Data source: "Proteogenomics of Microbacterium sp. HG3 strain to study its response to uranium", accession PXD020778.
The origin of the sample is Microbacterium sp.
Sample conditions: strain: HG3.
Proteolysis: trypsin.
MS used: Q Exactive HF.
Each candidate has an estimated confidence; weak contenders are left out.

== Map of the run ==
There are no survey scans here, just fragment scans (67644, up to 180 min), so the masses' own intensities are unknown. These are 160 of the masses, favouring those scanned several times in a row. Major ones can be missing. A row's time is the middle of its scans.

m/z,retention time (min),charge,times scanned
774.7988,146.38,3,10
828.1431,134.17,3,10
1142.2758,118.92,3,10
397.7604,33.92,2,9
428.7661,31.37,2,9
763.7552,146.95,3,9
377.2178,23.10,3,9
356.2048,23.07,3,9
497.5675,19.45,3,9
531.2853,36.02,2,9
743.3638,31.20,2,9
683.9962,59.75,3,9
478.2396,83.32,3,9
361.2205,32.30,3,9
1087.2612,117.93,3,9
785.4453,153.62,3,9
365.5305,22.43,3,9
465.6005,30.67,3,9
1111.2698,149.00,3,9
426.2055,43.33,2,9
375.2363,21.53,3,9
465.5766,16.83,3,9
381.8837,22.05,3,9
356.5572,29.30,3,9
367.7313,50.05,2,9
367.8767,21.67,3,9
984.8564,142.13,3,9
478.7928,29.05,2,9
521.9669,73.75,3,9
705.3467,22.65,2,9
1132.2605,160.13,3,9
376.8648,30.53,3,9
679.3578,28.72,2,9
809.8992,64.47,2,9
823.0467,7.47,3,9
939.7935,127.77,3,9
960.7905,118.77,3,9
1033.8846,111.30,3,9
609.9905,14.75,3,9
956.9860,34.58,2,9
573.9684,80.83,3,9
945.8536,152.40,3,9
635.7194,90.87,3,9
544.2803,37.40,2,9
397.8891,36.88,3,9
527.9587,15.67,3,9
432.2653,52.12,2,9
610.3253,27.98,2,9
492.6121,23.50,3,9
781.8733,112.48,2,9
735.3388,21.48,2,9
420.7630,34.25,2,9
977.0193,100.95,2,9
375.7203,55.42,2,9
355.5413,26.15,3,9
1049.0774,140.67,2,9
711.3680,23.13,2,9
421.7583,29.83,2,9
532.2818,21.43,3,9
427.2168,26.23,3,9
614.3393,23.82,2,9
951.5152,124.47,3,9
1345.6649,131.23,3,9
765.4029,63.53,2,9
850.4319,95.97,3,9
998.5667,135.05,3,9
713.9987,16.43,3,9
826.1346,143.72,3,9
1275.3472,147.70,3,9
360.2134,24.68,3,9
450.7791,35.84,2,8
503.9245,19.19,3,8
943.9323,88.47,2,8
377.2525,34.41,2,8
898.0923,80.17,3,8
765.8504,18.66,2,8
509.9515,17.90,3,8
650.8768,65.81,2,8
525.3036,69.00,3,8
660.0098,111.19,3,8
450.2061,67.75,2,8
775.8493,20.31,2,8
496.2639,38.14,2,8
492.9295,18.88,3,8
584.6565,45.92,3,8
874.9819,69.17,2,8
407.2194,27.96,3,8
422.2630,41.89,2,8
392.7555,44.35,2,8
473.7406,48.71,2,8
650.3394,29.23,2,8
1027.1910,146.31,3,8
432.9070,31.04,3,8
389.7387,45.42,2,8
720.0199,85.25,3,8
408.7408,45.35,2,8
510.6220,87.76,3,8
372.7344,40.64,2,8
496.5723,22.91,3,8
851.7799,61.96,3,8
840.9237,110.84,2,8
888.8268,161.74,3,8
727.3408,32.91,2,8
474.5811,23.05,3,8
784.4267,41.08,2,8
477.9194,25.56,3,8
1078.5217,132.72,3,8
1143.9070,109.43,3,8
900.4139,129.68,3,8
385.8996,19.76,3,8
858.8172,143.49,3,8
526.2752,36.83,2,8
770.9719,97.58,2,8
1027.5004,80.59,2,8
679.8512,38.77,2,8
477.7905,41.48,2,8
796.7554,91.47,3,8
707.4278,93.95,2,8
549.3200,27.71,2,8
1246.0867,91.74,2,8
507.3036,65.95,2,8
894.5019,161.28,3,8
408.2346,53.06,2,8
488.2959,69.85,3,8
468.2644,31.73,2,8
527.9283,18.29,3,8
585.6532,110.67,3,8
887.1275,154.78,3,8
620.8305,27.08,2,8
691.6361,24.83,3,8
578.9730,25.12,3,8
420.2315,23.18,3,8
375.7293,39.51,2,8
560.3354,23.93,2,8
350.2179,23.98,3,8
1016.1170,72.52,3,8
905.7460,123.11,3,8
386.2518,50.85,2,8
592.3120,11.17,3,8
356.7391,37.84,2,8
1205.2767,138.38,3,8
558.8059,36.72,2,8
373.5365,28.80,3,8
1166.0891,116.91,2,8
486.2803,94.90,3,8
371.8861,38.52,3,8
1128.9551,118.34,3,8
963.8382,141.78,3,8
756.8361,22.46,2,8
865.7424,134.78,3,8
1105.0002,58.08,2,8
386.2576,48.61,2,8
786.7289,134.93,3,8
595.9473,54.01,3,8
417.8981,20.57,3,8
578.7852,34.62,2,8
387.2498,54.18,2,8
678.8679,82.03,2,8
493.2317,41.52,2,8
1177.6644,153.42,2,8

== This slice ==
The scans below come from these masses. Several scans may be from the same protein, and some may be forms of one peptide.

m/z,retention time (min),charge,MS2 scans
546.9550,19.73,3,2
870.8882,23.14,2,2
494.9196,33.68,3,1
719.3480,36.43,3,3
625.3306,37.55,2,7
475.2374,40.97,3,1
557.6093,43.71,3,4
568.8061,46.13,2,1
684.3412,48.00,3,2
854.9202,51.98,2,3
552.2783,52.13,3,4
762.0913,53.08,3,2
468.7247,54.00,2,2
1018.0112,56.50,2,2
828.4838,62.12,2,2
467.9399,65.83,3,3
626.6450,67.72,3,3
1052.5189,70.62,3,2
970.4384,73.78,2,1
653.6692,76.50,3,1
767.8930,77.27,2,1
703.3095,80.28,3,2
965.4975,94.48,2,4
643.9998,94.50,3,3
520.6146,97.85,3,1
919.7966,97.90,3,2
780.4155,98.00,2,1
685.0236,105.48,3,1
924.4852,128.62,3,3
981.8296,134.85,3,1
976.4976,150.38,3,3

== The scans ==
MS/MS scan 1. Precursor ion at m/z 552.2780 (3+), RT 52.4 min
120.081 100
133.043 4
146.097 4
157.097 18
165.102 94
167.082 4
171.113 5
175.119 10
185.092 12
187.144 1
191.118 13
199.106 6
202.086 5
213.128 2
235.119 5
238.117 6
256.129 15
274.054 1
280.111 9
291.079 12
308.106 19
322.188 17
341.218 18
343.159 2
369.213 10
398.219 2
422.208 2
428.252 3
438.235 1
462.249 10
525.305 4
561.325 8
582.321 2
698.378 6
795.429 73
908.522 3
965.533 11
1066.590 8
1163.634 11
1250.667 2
Ion assignments: 175.119 is y1, 462.249 is y4, 698.378 is y6, 795.429 is y7, 398.219 is y7^2+, 965.533 is y9, 1066.590 is y10, 1163.634 is y11, 582.321 is y11^2+, 1250.667 is y12, 308.106 is b2, 280.111 is a2, 157.097 is internal-VG, 167.082 is internal-PS-18, 171.113 is internal-GL, 185.092 is internal-PS, 199.106 is internal-PT, 235.119 is internal-PH, 238.117 is internal-PTG-18, 256.129 is internal-PTG, 343.159 is internal-SPTG, 369.213 is internal-PTGL, 120.081 is imm F, 133.043 is imm C(cam)
ID: FC[Carbamidomethyl]PSPTGLPHVGMVR, 99%
From: Glutamate--tRNA ligase (gltX, A0ACD4B1W0, Microbacterium maritypicum)

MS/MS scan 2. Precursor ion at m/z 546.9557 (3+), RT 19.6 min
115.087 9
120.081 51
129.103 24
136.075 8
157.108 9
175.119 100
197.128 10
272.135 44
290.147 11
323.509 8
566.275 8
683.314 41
Ion assignments: 175.119 is y1, 290.147 is y2, 272.135 is b2, 683.314 is b6, 157.108 is y1-18, 566.275 is y4-17, 120.081 is imm F
ID: RDPQADLFLHRDR, 90%
From: Glutamate--tRNA ligase (gltX, A0ACD4B1W0, Microbacterium maritypicum)

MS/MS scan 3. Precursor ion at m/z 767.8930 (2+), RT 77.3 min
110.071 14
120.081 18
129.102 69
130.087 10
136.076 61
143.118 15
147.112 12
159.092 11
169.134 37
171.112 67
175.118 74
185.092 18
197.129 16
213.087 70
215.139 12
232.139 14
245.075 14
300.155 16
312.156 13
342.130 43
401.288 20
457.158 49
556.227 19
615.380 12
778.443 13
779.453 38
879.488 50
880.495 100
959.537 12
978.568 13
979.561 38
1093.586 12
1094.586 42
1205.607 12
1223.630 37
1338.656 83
Ion assignments: 175.118 is y1, 401.288 is y3, 615.380 is y5, 778.443 is y6, 879.488 is y7, 978.568 is y8, 1093.586 is y9, 197.129 is b2, 312.156 is b3, 556.227 is b5, 1205.607 is y10-17, 169.134 is a2, 342.130 is internal-PDE, 457.158 is internal-PDED, 136.076 is imm Y, 779.453 is y6 iso1, 880.495 is y7 iso1, 1094.586 is y9 iso1
ID: VPDEDVTYVDLIR selected as M+1, 99%
From: Glutamate--tRNA ligase (gltX, A0ACD4B1W0, Microbacterium maritypicum)

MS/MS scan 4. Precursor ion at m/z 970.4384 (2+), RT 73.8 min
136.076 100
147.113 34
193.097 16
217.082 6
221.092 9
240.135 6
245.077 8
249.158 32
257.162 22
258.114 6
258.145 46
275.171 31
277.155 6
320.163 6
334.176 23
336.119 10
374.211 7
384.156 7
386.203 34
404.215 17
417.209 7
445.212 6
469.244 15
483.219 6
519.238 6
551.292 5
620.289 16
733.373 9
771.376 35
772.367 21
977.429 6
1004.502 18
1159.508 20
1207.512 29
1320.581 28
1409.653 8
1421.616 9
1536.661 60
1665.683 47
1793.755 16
Ion assignments: 147.113 is y1, 275.171 is y2, 404.215 is y3, 519.238 is y4, 620.289 is y5, 733.373 is y6, 1004.502 is y8, 445.212 is b4, 1207.512 is b10, 1320.581 is b11, 1421.616 is b12, 1536.661 is b13, 1665.683 is b14, 1793.755 is b15, 257.162 is y2-18, 258.145 is y2-17, 386.203 is y3-18, 193.097 is internal-GY-28, 217.082 is internal-TD, 221.092 is internal-GY, 245.077 is internal-DE, 334.176 is internal-LGY, 336.119 is internal-GYD, 136.076 is imm Y
ID: [Gln->pyro-Glu]-QLGYDNFDRDLTDEQK, 99%
From: a variant or close relative of Glutamate--tRNA ligase (gltX, A0ACD4B1W0, Microbacterium maritypicum)

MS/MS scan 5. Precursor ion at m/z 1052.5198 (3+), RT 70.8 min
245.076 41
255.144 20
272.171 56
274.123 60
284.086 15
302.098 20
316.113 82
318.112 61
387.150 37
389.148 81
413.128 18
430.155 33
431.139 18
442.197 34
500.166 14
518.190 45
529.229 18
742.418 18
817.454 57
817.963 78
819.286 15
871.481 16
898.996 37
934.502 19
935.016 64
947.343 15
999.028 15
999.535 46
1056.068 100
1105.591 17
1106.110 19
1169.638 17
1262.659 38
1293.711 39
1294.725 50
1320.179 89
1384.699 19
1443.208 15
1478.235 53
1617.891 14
Ion assignments: 272.171 is y2, 742.418 is y7, 1294.725 is y12, 817.963 is y15^2+, 935.016 is y17^2+, 999.535 is y18^2+, 1056.068 is y19^2+, 1105.591 is y20^2+, 1169.638 is y21^2+, 1262.659 is y23^2+, 274.123 is b3, 389.148 is b4, 518.190 is b5, 255.144 is y2-17, 1617.891 is y15-17, 245.076 is internal-DE, 316.113 is internal-ADE, 318.112 is internal-MAD, 430.155 is internal-ADEN
ID: AMADENGEQVLEAYPSRPVQVQ[Deamidated]GLNSVPR, 35% or AMADENGEQVLEAYPSRPVQ[Deamidated]VQGLNSVPR, 35% or AMADENGEQ[Deamidated]VLEAYPSRPVQVQGLNSVPR, 5%
From: Translation initiation factor IF-2 (infB, A0AAJ5SH03, Microbacterium maritypicum), if the peptide is right

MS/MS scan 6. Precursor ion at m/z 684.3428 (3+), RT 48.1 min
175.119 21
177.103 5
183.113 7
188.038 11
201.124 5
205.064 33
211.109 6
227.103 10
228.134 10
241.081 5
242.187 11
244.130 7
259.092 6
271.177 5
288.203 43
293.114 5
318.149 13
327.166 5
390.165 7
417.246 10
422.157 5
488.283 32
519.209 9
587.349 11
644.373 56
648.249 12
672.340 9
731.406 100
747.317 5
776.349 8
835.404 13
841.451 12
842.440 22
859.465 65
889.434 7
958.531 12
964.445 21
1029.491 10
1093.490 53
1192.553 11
Ion assignments: 175.119 is y1, 288.203 is y2, 417.246 is y3, 488.283 is y4, 587.349 is y5, 644.373 is y6, 731.406 is y7, 859.465 is y8, 958.531 is y9, 205.064 is b2, 318.149 is b3, 672.340 is b6, 835.404 is b7, 964.445 is b8, 1093.490 is b9, 1192.553 is b10, 271.177 is y2-17, 841.451 is y8-18, 842.440 is y8-17, 1029.491 is b9-64, 227.103 is internal-PE, 228.134 is internal-VQ, 241.081 is internal-EE-18, 242.187 is internal-LK, 244.130 is internal-SGV, 259.092 is internal-EE, 293.114 is internal-EY, 390.165 is internal-PEY, 422.157 is internal-EYE, 519.209 is internal-PEYE, 648.249 is internal-PEYEE, 747.317 is internal-PEYEEV
ID: GM[Oxidation]LKPEYEEVQSGVAEIR, 99%
From: Translation initiation factor IF-2 (infB, A0AAJ5SH03, Microbacterium maritypicum)

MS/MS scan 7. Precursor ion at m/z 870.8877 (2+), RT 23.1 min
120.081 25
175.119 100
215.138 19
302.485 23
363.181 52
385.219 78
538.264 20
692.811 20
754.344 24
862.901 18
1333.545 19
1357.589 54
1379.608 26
Ion assignments: 175.119 is y1, 538.264 is y4, 754.344 is y6, 215.138 is a2, 120.081 is imm F
ID: IEDTDAARDSEESFR, 60%
From: Glutamate--tRNA ligase (gltX, A0ACD4B1W0, Microbacterium maritypicum), if the peptide is right

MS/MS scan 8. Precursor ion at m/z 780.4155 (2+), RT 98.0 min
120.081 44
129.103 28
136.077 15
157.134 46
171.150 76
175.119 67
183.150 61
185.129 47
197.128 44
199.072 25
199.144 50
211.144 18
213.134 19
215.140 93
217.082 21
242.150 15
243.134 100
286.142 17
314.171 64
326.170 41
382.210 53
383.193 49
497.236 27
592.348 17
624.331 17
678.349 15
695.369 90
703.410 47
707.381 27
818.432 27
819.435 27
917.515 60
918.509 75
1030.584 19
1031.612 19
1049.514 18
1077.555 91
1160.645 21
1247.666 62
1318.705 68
Ion assignments: 175.119 is y1, 703.410 is y7, 818.432 is y8, 1030.584 is y10, 243.134 is b2, 314.171 is b3, 707.381 is y14-17^2+, 383.193 is b4-18, 215.140 is a2, 286.142 is internal-DGL, 819.435 is y8 iso1
ID: ELASEIVDGLTSAVR, 99%
From: Hydantoinase/oxoprolinase family protein (PWF71_03555, A0AAJ5VCK6, Microbacterium maritypicum)

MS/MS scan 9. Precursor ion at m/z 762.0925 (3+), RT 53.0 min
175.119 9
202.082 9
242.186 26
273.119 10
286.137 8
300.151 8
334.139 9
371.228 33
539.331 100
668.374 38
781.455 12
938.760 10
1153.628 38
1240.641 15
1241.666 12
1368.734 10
Ion assignments: 175.119 is y1, 539.331 is y5, 668.374 is y6, 781.455 is y7, 1153.628 is y11, 1240.641 is y12, 1368.734 is y13, 242.186 is b2, 371.228 is b3, 334.139 is internal-GEF
ID: LKELGEFVKSPSSTIEPPVAR, 90%
From: Translation initiation factor IF-2 (infB, A0AAJ5SH03, Microbacterium maritypicum)

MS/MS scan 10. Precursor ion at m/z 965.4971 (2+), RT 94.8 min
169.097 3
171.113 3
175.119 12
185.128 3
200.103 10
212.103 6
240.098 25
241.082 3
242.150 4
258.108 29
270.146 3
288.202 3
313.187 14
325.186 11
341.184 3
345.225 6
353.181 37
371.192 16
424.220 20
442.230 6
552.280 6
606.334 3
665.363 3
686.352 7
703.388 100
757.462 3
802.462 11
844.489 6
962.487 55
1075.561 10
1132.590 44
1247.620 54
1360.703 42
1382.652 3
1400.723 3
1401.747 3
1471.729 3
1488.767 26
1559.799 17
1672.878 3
Ion assignments: 175.119 is y1, 288.202 is y2, 345.225 is y3, 606.334 is y6, 703.388 is y7, 802.462 is y8, 962.487 is y9, 1075.561 is y10, 1132.590 is y11, 1247.620 is y12, 1360.703 is y13, 1488.767 is y14, 1559.799 is y15, 1672.878 is y16, 258.108 is b2, 371.192 is b3, 442.230 is b4, 1471.729 is y14-17, 240.098 is b2-18, 241.082 is b2-17, 353.181 is b3-18, 424.220 is b4-18, 552.280 is b5-18, 665.363 is b6-18, 171.113 is internal-GI, 185.128 is internal-LA, 200.103 is internal-AQ, 212.103 is internal-PGG, 242.150 is internal-QL, 313.187 is internal-QLA
ID: EQLAQLDGIC[Carbamidomethyl]VPGGFGIR, 99%

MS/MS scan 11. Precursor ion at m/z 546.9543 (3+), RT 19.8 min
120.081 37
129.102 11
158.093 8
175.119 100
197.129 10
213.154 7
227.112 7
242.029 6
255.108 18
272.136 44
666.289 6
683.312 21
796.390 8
The same precursor as scan 2 and at about the same time. Shared peaks include scan 2's b2, b6 and y1.
Ion assignments: 175.119 is y1, 272.136 is b2, 683.312 is b6, 796.390 is b7, 158.093 is y1-17, 255.108 is b2-17, 666.289 is b6-17, 120.081 is imm F
ID: RDPQADLFLHRDR, 90%
From: Glutamate--tRNA ligase (gltX, A0ACD4B1W0, Microbacterium maritypicum)

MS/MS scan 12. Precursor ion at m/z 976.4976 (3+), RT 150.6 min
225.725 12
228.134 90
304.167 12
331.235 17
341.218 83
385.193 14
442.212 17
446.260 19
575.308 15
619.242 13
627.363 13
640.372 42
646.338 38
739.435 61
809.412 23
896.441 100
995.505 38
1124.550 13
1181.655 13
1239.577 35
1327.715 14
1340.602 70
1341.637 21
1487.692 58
Ion assignments: 331.235 is y3, 446.260 is y4, 575.308 is y5, 646.338 is y6, 809.412 is y7, 896.441 is y8, 995.505 is y9, 1124.550 is y10, 1239.577 is y11, 1340.602 is y12, 1487.692 is y13, 228.134 is b2, 341.218 is b3, 640.372 is b6, 739.435 is b7, 1327.715 is b13, 304.167 is internal-VGF, 385.193 is internal-VPGM, 442.212 is internal-PGMVG
ID: VQLLGEVPGMVGFLFTDEVSYAEDALK, 99%
From: Glutamate--tRNA ligase (gltX, A0ACD4B1W0, Microbacterium maritypicum)

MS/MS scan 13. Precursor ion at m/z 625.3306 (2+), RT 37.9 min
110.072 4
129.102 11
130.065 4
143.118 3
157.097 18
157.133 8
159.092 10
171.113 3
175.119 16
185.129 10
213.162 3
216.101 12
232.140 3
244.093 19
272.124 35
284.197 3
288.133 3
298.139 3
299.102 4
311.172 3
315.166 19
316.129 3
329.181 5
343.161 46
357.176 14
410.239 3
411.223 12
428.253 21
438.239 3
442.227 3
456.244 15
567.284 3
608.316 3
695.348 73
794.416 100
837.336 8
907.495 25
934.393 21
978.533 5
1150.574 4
Ion assignments: 175.119 is y1, 232.140 is y2, 567.284 is y5, 695.348 is y7, 794.416 is y8, 907.495 is y9, 978.533 is y10, 1150.574 is y12, 157.097 is b2, 272.124 is b3, 343.161 is b4, 456.244 is b5, 438.239 is b5-18, 129.102 is a2, 315.166 is a4, 143.118 is internal-VA-28, 157.133 is internal-AI-28, 171.113 is internal-VA, 185.129 is internal-AI, 244.093 is internal-GDA, 284.197 is internal-AIV, 329.181 is internal-VAGT, 357.176 is internal-GDAI
ID: VGDAIVAGTAYGR, 99%
From: Translation initiation factor IF-2 (infB, A0AAJ5SH03, Microbacterium maritypicum)

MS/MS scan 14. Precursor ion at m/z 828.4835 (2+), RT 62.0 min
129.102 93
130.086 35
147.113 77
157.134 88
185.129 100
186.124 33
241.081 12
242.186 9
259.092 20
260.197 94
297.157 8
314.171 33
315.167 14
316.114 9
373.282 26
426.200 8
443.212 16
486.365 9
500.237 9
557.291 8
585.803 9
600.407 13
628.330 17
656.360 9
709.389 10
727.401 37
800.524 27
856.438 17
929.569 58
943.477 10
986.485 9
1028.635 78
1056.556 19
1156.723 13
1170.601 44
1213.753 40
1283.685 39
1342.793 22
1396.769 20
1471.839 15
Ion assignments: 147.113 is y1, 260.197 is y2, 373.282 is y3, 486.365 is y4, 600.407 is y5, 800.524 is y7, 929.569 is y8, 1028.635 is y9, 1156.723 is y10, 1213.753 is y11, 1342.793 is y12, 1471.839 is y13, 185.129 is b2, 314.171 is b3, 443.212 is b4, 500.237 is b5, 628.330 is b6, 727.401 is b7, 856.438 is b8, 943.477 is b9, 1056.556 is b10, 1170.601 is b11, 585.803 is b11^2+, 1283.685 is b12, 1396.769 is b13, 129.102 is y1-18, 130.086 is y1-17, 242.186 is y2-18, 709.389 is b7-18, 157.134 is a2, 186.124 is internal-GK, 241.081 is internal-EE-18, 259.092 is internal-EE, 297.157 is internal-EGK-18, 315.167 is internal-EGK, 316.114 is internal-EEG
ID: ALEEGKVESLNLIIK, 99%
From: Translation initiation factor IF-2 (infB, A0AAJ5SH03, Microbacterium maritypicum)

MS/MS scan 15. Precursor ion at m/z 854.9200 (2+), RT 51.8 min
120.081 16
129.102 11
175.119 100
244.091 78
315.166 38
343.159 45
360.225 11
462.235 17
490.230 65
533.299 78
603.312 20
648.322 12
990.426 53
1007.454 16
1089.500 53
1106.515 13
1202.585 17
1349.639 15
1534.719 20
Ion assignments: 175.119 is y1, 533.299 is y4, 648.322 is y5, 1007.454 is y8, 1106.515 is y9, 244.091 is b3, 343.159 is b4, 490.230 is b5, 603.312 is b6, 1534.719 is b14, 990.426 is y8-17, 1089.500 is y9-17, 1202.585 is y10-17, 1349.639 is y11-17, 315.166 is a4, 462.235 is a5, 360.225 is internal-VFI, 120.081 is imm F
ID: AGDVFIVTEEDRMAR, 99%
From: Translation initiation factor IF-2 (infB, A0AAJ5SH03, Microbacterium maritypicum)

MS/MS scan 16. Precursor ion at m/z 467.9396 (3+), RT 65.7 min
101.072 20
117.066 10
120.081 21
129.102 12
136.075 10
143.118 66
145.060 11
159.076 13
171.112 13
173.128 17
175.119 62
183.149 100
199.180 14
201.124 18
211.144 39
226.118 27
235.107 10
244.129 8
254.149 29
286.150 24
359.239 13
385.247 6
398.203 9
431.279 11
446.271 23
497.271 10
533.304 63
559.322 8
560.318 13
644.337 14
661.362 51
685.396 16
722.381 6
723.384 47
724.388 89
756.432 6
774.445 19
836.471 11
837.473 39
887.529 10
Ion assignments: 175.119 is y1, 446.271 is y4, 533.304 is y5, 661.362 is y6, 774.445 is y7, 887.529 is y8, 145.060 is b2, 244.129 is b3, 644.337 is y6-17, 756.432 is y7-18, 226.118 is b3-18, 398.203 is b5-18, 497.271 is b6-18, 117.066 is a2, 385.247 is internal-ATVL, 101.072 is imm Q
ID: GSVATVLIQSGTLR, 99%
From: Translation initiation factor IF-2 (infB, A0AAJ5SH03, Microbacterium maritypicum)

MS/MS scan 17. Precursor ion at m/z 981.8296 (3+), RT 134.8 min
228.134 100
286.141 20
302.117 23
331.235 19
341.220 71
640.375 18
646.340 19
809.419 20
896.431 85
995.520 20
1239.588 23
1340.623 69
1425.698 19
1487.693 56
Compared with scan 12, the neutral mass is about 16.00 Da heavier. Shared peaks include scan 12's y3, y6, y7, y8, y9, y11, y12 and y13.
Ion assignments: 331.235 is y3, 646.340 is y6, 809.419 is y7, 896.431 is y8, 995.520 is y9, 1239.588 is y11, 1340.623 is y12, 1487.693 is y13, 228.134 is b2, 341.220 is b3, 640.375 is b6, 286.141 is internal-GEV, 302.117 is internal-PGM[Oxidation]
ID: VQLLGEVPGM[Oxidation]VGFLFTDEVSYAEDALK, 90%
From: Glutamate--tRNA ligase (gltX, A0ACD4B1W0, Microbacterium maritypicum)

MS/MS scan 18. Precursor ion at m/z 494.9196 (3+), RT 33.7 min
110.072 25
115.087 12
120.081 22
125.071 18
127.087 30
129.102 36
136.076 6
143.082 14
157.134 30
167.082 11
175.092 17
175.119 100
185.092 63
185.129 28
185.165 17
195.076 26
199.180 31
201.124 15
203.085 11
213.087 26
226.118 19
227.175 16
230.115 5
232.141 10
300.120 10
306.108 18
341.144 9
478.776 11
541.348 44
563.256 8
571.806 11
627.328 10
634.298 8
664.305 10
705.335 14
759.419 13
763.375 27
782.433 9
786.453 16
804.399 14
Ion assignments: 175.119 is y1, 478.776 is y7^2+, 571.806 is y9^2+, 213.087 is b2, 341.144 is b3, 627.328 is y10-17^2+, 195.076 is b2-18, 185.092 is a2, 110.072 is imm H, 120.081 is imm F
ID: DPQADLFLHRDR, 90%
From: Glutamate--tRNA ligase (gltX, A0ACD4B1W0, Microbacterium maritypicum)

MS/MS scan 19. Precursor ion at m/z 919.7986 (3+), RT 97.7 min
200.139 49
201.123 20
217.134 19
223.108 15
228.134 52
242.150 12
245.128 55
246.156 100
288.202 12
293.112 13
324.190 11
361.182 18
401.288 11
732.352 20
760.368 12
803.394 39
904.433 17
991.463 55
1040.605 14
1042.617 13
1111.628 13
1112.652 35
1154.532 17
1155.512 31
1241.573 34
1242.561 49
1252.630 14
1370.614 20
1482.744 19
Ion assignments: 246.156 is y2, 361.182 is y3, 732.352 is y6, 803.394 is y7, 904.433 is y8, 991.463 is y9, 1154.532 is y10, 1241.573 is y11, 1370.614 is y12, 1040.605 is b10, 1111.628 is b11, 324.190 is b3-18, 201.123 is a2, 242.150 is internal-GAL, 293.112 is internal-YE
ID: EVIDKLIATGALYESYSTAEEIDAR, 90%
From: Glutamate--tRNA ligase (gltX, A0ACD4B1W0, Microbacterium maritypicum)

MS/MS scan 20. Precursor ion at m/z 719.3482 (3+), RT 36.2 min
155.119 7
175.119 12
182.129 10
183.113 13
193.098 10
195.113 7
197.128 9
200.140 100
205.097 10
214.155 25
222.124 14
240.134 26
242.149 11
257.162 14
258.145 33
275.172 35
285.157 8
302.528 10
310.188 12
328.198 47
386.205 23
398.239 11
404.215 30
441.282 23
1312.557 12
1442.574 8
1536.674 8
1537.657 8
Ion assignments: 275.172 is y2, 404.215 is y3, 200.140 is b2, 328.198 is b3, 441.282 is b4, 257.162 is y2-18, 258.145 is y2-17, 386.205 is y3-18, 182.129 is b2-18, 183.113 is b2-17, 310.188 is b3-18, 214.155 is internal-QL-28, 242.149 is internal-QL
ID: AKQLGYDNFDRDLTDEQK, 90%
From: a variant or close relative of Glutamate--tRNA ligase (gltX, A0ACD4B1W0, Microbacterium maritypicum)

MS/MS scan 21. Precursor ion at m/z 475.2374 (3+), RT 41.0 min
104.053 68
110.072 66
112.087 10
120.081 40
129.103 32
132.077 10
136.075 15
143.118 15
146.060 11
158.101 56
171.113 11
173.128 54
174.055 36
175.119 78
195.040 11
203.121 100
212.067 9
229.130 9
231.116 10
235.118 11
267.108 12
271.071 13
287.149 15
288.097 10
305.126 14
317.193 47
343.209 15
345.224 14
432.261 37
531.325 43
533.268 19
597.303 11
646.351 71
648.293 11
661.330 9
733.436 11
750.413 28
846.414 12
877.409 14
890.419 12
Ion assignments: 175.119 is y1, 317.193 is y3, 533.268 is y5, 648.293 is y6, 890.419 is y8, 597.303 is y10^2+, 231.116 is b2, 229.130 is y2-17, 203.121 is a2, 104.053 is imm M, 112.087 is imm R-17, 120.081 is imm F
ID: MVFRIEDTDAAR, 99%
From: Glutamate--tRNA ligase (gltX, A0ACD4B1W0, Microbacterium maritypicum)

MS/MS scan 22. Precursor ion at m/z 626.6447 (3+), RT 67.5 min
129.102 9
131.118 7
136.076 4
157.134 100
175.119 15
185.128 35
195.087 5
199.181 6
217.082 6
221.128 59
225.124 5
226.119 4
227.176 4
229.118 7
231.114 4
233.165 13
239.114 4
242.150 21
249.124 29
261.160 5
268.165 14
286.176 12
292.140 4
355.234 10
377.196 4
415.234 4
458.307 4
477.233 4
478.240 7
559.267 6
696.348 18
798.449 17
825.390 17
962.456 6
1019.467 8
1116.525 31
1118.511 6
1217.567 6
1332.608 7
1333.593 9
Ion assignments: 175.119 is y1, 377.196 is y3, 478.240 is y4, 696.348 is y6, 825.390 is y7, 962.456 is y8, 1019.467 is y9, 1116.525 is y10, 1217.567 is y11, 1332.608 is y12, 185.128 is b2, 286.176 is b3, 231.114 is y4-17^2+, 268.165 is b3-18, 415.234 is b4-18, 157.134 is a2, 195.087 is internal-GH, 217.082 is internal-DT, 221.128 is internal-TF-28, 229.118 is internal-ID, 233.165 is internal-FI-28, 249.124 is internal-TF, 261.160 is internal-FI, 292.140 is internal-PGH, 477.233 is internal-TFID
ID: AITFIDTPGHEAFTAMR, 99%
From: Translation initiation factor IF-2 (infB, A0AAJ5SH03, Microbacterium maritypicum)

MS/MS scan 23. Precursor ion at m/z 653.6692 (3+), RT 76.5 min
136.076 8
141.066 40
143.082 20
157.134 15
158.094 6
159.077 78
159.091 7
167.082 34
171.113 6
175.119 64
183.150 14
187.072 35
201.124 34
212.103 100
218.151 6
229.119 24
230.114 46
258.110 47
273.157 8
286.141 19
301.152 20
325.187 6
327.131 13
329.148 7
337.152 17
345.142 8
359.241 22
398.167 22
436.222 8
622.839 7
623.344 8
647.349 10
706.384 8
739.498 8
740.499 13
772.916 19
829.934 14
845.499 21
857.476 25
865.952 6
Ion assignments: 175.119 is y1, 359.241 is y3, 845.499 is y7, 622.839 is y11^2+, 829.934 is y15^2+, 159.077 is b2, 230.114 is b3, 301.152 is b4, 158.094 is y1-17, 141.066 is b2-18, 212.103 is b3-18, 398.167 is b5-18, 273.157 is a4, 143.082 is internal-AA, 187.072 is internal-AD, 201.124 is internal-LD-28, 229.119 is internal-LD, 258.110 is internal-AAD, 329.148 is internal-AADA, 345.142 is internal-SAAD, 623.344 is y11^2+ iso1
ID: ASAADALDAGDRPLFEALR, 90%

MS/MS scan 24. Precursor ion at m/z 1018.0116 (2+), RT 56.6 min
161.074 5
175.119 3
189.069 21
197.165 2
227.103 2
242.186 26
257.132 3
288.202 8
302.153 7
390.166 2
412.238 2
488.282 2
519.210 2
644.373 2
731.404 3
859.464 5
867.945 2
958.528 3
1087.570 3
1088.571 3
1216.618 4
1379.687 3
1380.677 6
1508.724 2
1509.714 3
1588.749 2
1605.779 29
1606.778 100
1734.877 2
Against scan 6, the neutral mass is about 16.00 Da lighter. Recurring here: scan 6's y1, y2, y4, y6, y7, y8 and y9. Shifted by that mass: scan 6's b2 to 189.069, b3 to 302.153.
Ion assignments: 175.119 is y1, 288.202 is y2, 488.282 is y4, 644.373 is y6, 731.404 is y7, 859.464 is y8, 958.528 is y9, 1087.570 is y10, 1216.618 is y11, 1379.687 is y12, 1508.724 is y13, 1605.779 is y14, 189.069 is b2, 302.153 is b3, 1588.749 is y14-17, 412.238 is b4-18, 161.074 is a2, 227.103 is internal-PE, 242.186 is internal-LK, 390.166 is internal-PEY, 519.210 is internal-PEYE, 1088.571 is y10 iso1, 1509.714 is y13 iso1
ID: GMLKPEYEEVQSGVAEIR, 99%
From: Translation initiation factor IF-2 (infB, A0AAJ5SH03, Microbacterium maritypicum)

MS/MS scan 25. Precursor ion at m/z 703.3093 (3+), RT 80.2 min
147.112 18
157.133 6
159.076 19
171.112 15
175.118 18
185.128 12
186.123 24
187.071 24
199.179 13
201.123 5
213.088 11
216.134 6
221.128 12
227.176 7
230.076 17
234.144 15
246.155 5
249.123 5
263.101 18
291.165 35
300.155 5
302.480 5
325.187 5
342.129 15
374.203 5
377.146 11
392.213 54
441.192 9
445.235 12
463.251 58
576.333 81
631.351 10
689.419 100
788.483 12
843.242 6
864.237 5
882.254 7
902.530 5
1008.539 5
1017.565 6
Ion assignments: -
ID: no peptide assigned

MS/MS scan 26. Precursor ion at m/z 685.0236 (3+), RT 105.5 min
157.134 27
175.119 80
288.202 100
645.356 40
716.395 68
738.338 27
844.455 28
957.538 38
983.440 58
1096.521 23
Ion assignments: 175.119 is y1, 288.202 is y2, 645.356 is y5, 716.395 is y6, 844.455 is y7, 957.538 is y8, 738.338 is b7, 983.440 is b10, 1096.521 is b11
ID: HSTTPDVTSGIIQAIEDLR, 90%
From: Hydantoinase/oxoprolinase family protein (PWF71_03555, A0AAJ5VCK6, Microbacterium maritypicum)

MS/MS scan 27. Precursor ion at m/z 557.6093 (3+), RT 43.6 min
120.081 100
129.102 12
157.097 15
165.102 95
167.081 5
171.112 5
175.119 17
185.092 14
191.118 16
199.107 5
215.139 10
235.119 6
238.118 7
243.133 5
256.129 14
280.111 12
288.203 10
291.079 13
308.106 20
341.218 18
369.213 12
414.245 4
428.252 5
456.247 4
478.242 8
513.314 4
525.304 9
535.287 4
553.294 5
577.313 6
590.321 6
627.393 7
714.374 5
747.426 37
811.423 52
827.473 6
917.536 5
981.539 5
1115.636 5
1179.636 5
Against scan 1, this peptide measures about 15.99 Da heavier. The peaks in common include scan 1's b2 and y1. Shifted by that mass: scan 1's y4 to 478.242, y6 to 714.374, y7 to 811.423, y9 to 981.539, y11 to 1179.636.
Ion assignments: 175.119 is y1, 478.242 is y4, 577.313 is y5, 714.374 is y6, 811.423 is y7, 981.539 is y9, 1179.636 is y11, 590.321 is y11^2+, 308.106 is b2, 414.245 is y4-64, 513.314 is y5-64, 747.426 is y7-64, 917.536 is y9-64, 1115.636 is y11-64, 280.111 is a2, 238.118 is internal-PTG-18, 256.129 is internal-PTG, 369.213 is internal-PTGL, 553.294 is internal-PSPTGL, 120.081 is imm F
ID: FC[Carbamidomethyl]PSPTGLPHVGM[Oxidation]VR, 99%
From: Glutamate--tRNA ligase (gltX, A0ACD4B1W0, Microbacterium maritypicum)

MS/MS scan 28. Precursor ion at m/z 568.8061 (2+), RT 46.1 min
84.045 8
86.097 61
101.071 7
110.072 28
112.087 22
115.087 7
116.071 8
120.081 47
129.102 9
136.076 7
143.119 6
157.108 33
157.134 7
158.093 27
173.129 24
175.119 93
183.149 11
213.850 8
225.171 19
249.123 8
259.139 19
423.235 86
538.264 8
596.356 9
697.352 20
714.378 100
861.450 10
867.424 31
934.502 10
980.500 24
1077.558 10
Ion assignments: 175.119 is y1, 423.235 is y3, 538.264 is y4, 867.424 is y7, 980.500 is y8, 714.378 is b6, 861.450 is b7, 157.108 is y1-18, 158.093 is y1-17, 259.139 is y2-17, 697.352 is b6-17, 249.123 is internal-FT, 84.045 is imm E-18, 86.097 is imm L/I, 112.087 is imm R-17, 120.081 is imm F
ID: RISLEDFTR, 99%
From: Translation initiation factor IF-2 (infB, A0AAJ5SH03, Microbacterium maritypicum)

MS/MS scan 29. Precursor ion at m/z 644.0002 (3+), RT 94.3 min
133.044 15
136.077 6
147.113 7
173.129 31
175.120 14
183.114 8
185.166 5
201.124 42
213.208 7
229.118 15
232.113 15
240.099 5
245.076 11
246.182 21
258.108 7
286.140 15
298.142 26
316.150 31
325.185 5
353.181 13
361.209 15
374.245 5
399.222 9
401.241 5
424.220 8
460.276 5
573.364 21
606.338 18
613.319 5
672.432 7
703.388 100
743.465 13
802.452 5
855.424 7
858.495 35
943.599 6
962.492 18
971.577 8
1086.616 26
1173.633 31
Same neutral mass as scan 10, at another charge and at about the same time. Shared peaks include that scan's b2, y1, y6, y7, y8 and y9.
Ion assignments: 175.120 is y1, 606.338 is y6, 703.388 is y7, 802.452 is y8, 962.492 is y9, 258.108 is b2, 855.424 is b8, 240.099 is b2-18, 353.181 is b3-18, 424.220 is b4-18, 286.140 is internal-LDG, 133.044 is imm C(cam)
ID: EQLAQLDGIC[Carbamidomethyl]VPGGFGIR, 90%

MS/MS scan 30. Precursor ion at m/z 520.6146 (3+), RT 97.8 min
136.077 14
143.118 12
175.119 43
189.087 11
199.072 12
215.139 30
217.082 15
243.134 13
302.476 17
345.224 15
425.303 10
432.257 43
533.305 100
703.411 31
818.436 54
Same neutral mass as scan 8, at another charge and at about the same time. Recurring here: that scan's b2, y1, y7 and y8.
Ion assignments: 175.119 is y1, 345.224 is y3, 432.257 is y4, 533.305 is y5, 703.411 is y7, 818.436 is y8, 243.134 is b2, 215.139 is a2, 189.087 is internal-TS, 199.072 is internal-SE-18, 217.082 is internal-SE
ID: ELASEIVDGLTSAVR, 99%
From: Hydantoinase/oxoprolinase family protein (PWF71_03555, A0AAJ5VCK6, Microbacterium maritypicum)

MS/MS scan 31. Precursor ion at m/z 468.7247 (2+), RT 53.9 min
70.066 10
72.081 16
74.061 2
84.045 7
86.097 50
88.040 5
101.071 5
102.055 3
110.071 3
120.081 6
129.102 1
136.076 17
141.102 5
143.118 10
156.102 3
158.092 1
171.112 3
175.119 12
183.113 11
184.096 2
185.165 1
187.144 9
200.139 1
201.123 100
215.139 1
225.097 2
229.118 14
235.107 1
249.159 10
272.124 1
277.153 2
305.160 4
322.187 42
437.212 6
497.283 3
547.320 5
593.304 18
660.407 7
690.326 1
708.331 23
Ion assignments: 175.119 is y1, 322.187 is y2, 437.212 is y3, 593.304 is y5, 708.331 is y6, 229.118 is b2, 158.092 is y1-17, 305.160 is y2-17, 690.326 is y6-18, 88.040 is a1, 201.123 is a2, 272.124 is internal-DGV, 72.081 is imm V, 86.097 is imm L/I, 120.081 is imm F
ID: DLDGVDFR, 99%

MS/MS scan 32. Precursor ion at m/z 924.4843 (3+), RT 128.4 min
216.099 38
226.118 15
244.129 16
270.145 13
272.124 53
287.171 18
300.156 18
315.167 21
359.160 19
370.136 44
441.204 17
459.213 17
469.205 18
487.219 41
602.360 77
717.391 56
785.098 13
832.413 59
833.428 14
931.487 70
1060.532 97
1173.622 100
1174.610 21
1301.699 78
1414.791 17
Ion assignments: 602.360 is y5, 717.391 is y6, 832.413 is y7, 931.487 is y8, 1060.532 is y9, 1173.622 is y10, 1301.699 is y11, 1414.791 is y12, 272.124 is b3, 359.160 is b4, 487.219 is b6, 469.205 is b6-18, 244.129 is a3, 216.099 is internal-SGA, 300.156 is internal-AVE, 315.167 is internal-SVQ, 459.213 is internal-LEES
ID: GDVSGAVEALEESLLKIEVDDSVQLR, 90%
From: Translation initiation factor IF-2 (infB, A0AAJ5SH03, Microbacterium maritypicum)

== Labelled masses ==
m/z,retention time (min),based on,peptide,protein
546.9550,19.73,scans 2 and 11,RDPQADLFLHRDR,gltX
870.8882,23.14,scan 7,IEDTDAARDSEESFR (uncertain),"gltX, if the peptide is right"
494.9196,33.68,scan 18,DPQADLFLHRDR,gltX
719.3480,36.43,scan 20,AKQLGYDNFDRDLTDEQK,a variant or close relative of gltX
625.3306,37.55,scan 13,VGDAIVAGTAYGR,infB
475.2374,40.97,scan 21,MVFRIEDTDAAR,gltX
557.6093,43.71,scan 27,FC[Carbamidomethyl]PSPTGLPHVGM[Oxidation]VR,gltX
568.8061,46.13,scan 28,RISLEDFTR,infB
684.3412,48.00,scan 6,GM[Oxidation]LKPEYEEVQSGVAEIR,infB
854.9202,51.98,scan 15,AGDVFIVTEEDRMAR,infB
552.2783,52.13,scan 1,FC[Carbamidomethyl]PSPTGLPHVGMVR,gltX
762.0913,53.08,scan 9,LKELGEFVKSPSSTIEPPVAR,infB
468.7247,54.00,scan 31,DLDGVDFR,-
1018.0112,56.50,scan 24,GMLKPEYEEVQSGVAEIR,infB
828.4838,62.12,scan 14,ALEEGKVESLNLIIK,infB
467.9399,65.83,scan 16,GSVATVLIQSGTLR,infB
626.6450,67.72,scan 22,AITFIDTPGHEAFTAMR,infB
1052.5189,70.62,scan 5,AMADENGEQVLEAYPSRPVQVQ[Deamidated]GLNSVPR (only a guess),"infB, if the peptide is right"
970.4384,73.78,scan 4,[Gln->pyro-Glu]-QLGYDNFDRDLTDEQK,a variant or close relative of gltX
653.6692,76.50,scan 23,ASAADALDAGDRPLFEALR,-
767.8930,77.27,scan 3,VPDEDVTYVDLIR selected as M+1,gltX
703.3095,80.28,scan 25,no label,-
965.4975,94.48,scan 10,EQLAQLDGIC[Carbamidomethyl]VPGGFGIR,-
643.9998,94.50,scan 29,EQLAQLDGIC[Carbamidomethyl]VPGGFGIR,-
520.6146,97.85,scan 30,ELASEIVDGLTSAVR,Hydantoinase/oxoprolinase family protein (A0AAJ5VCK6)
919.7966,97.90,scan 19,EVIDKLIATGALYESYSTAEEIDAR,gltX
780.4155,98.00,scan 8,ELASEIVDGLTSAVR,Hydantoinase/oxoprolinase family protein (A0AAJ5VCK6)
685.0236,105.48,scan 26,HSTTPDVTSGIIQAIEDLR,Hydantoinase/oxoprolinase family protein (A0AAJ5VCK6)
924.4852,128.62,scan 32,GDVSGAVEALEESLLKIEVDDSVQLR,infB
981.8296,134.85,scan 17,VQLLGEVPGM[Oxidation]VGFLFTDEVSYAEDALK,gltX
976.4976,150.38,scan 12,VQLLGEVPGMVGFLFTDEVSYAEDALK,gltX

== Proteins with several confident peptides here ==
- Scans 1, 2, 3, 4, 11, 12, 17, 18, 19, 20, 21 and 27: 9 peptides of Glutamate--tRNA ligase (gltX, A0ACD4B1W0, Microbacterium maritypicum) or of its close relatives. Scan 7 may belong here too.
- Scans 6, 9, 13, 14, 15, 16, 22, 24, 28 and 32: 9 peptides of Translation initiation factor IF-2 (infB, A0AAJ5SH03, Microbacterium maritypicum). These scans cover residues 25-45, 466-482, 607-633, 665-679, 700-749 and 814-831 of its 919 residues. Scan 5 may belong here too.
- Scans 8, 26 and 30: 2 peptides of Hydantoinase/oxoprolinase family protein (PWF71_03555, A0AAJ5VCK6, Microbacterium maritypicum). These scans cover residues 28-46 and 204-218 of its 515 residues.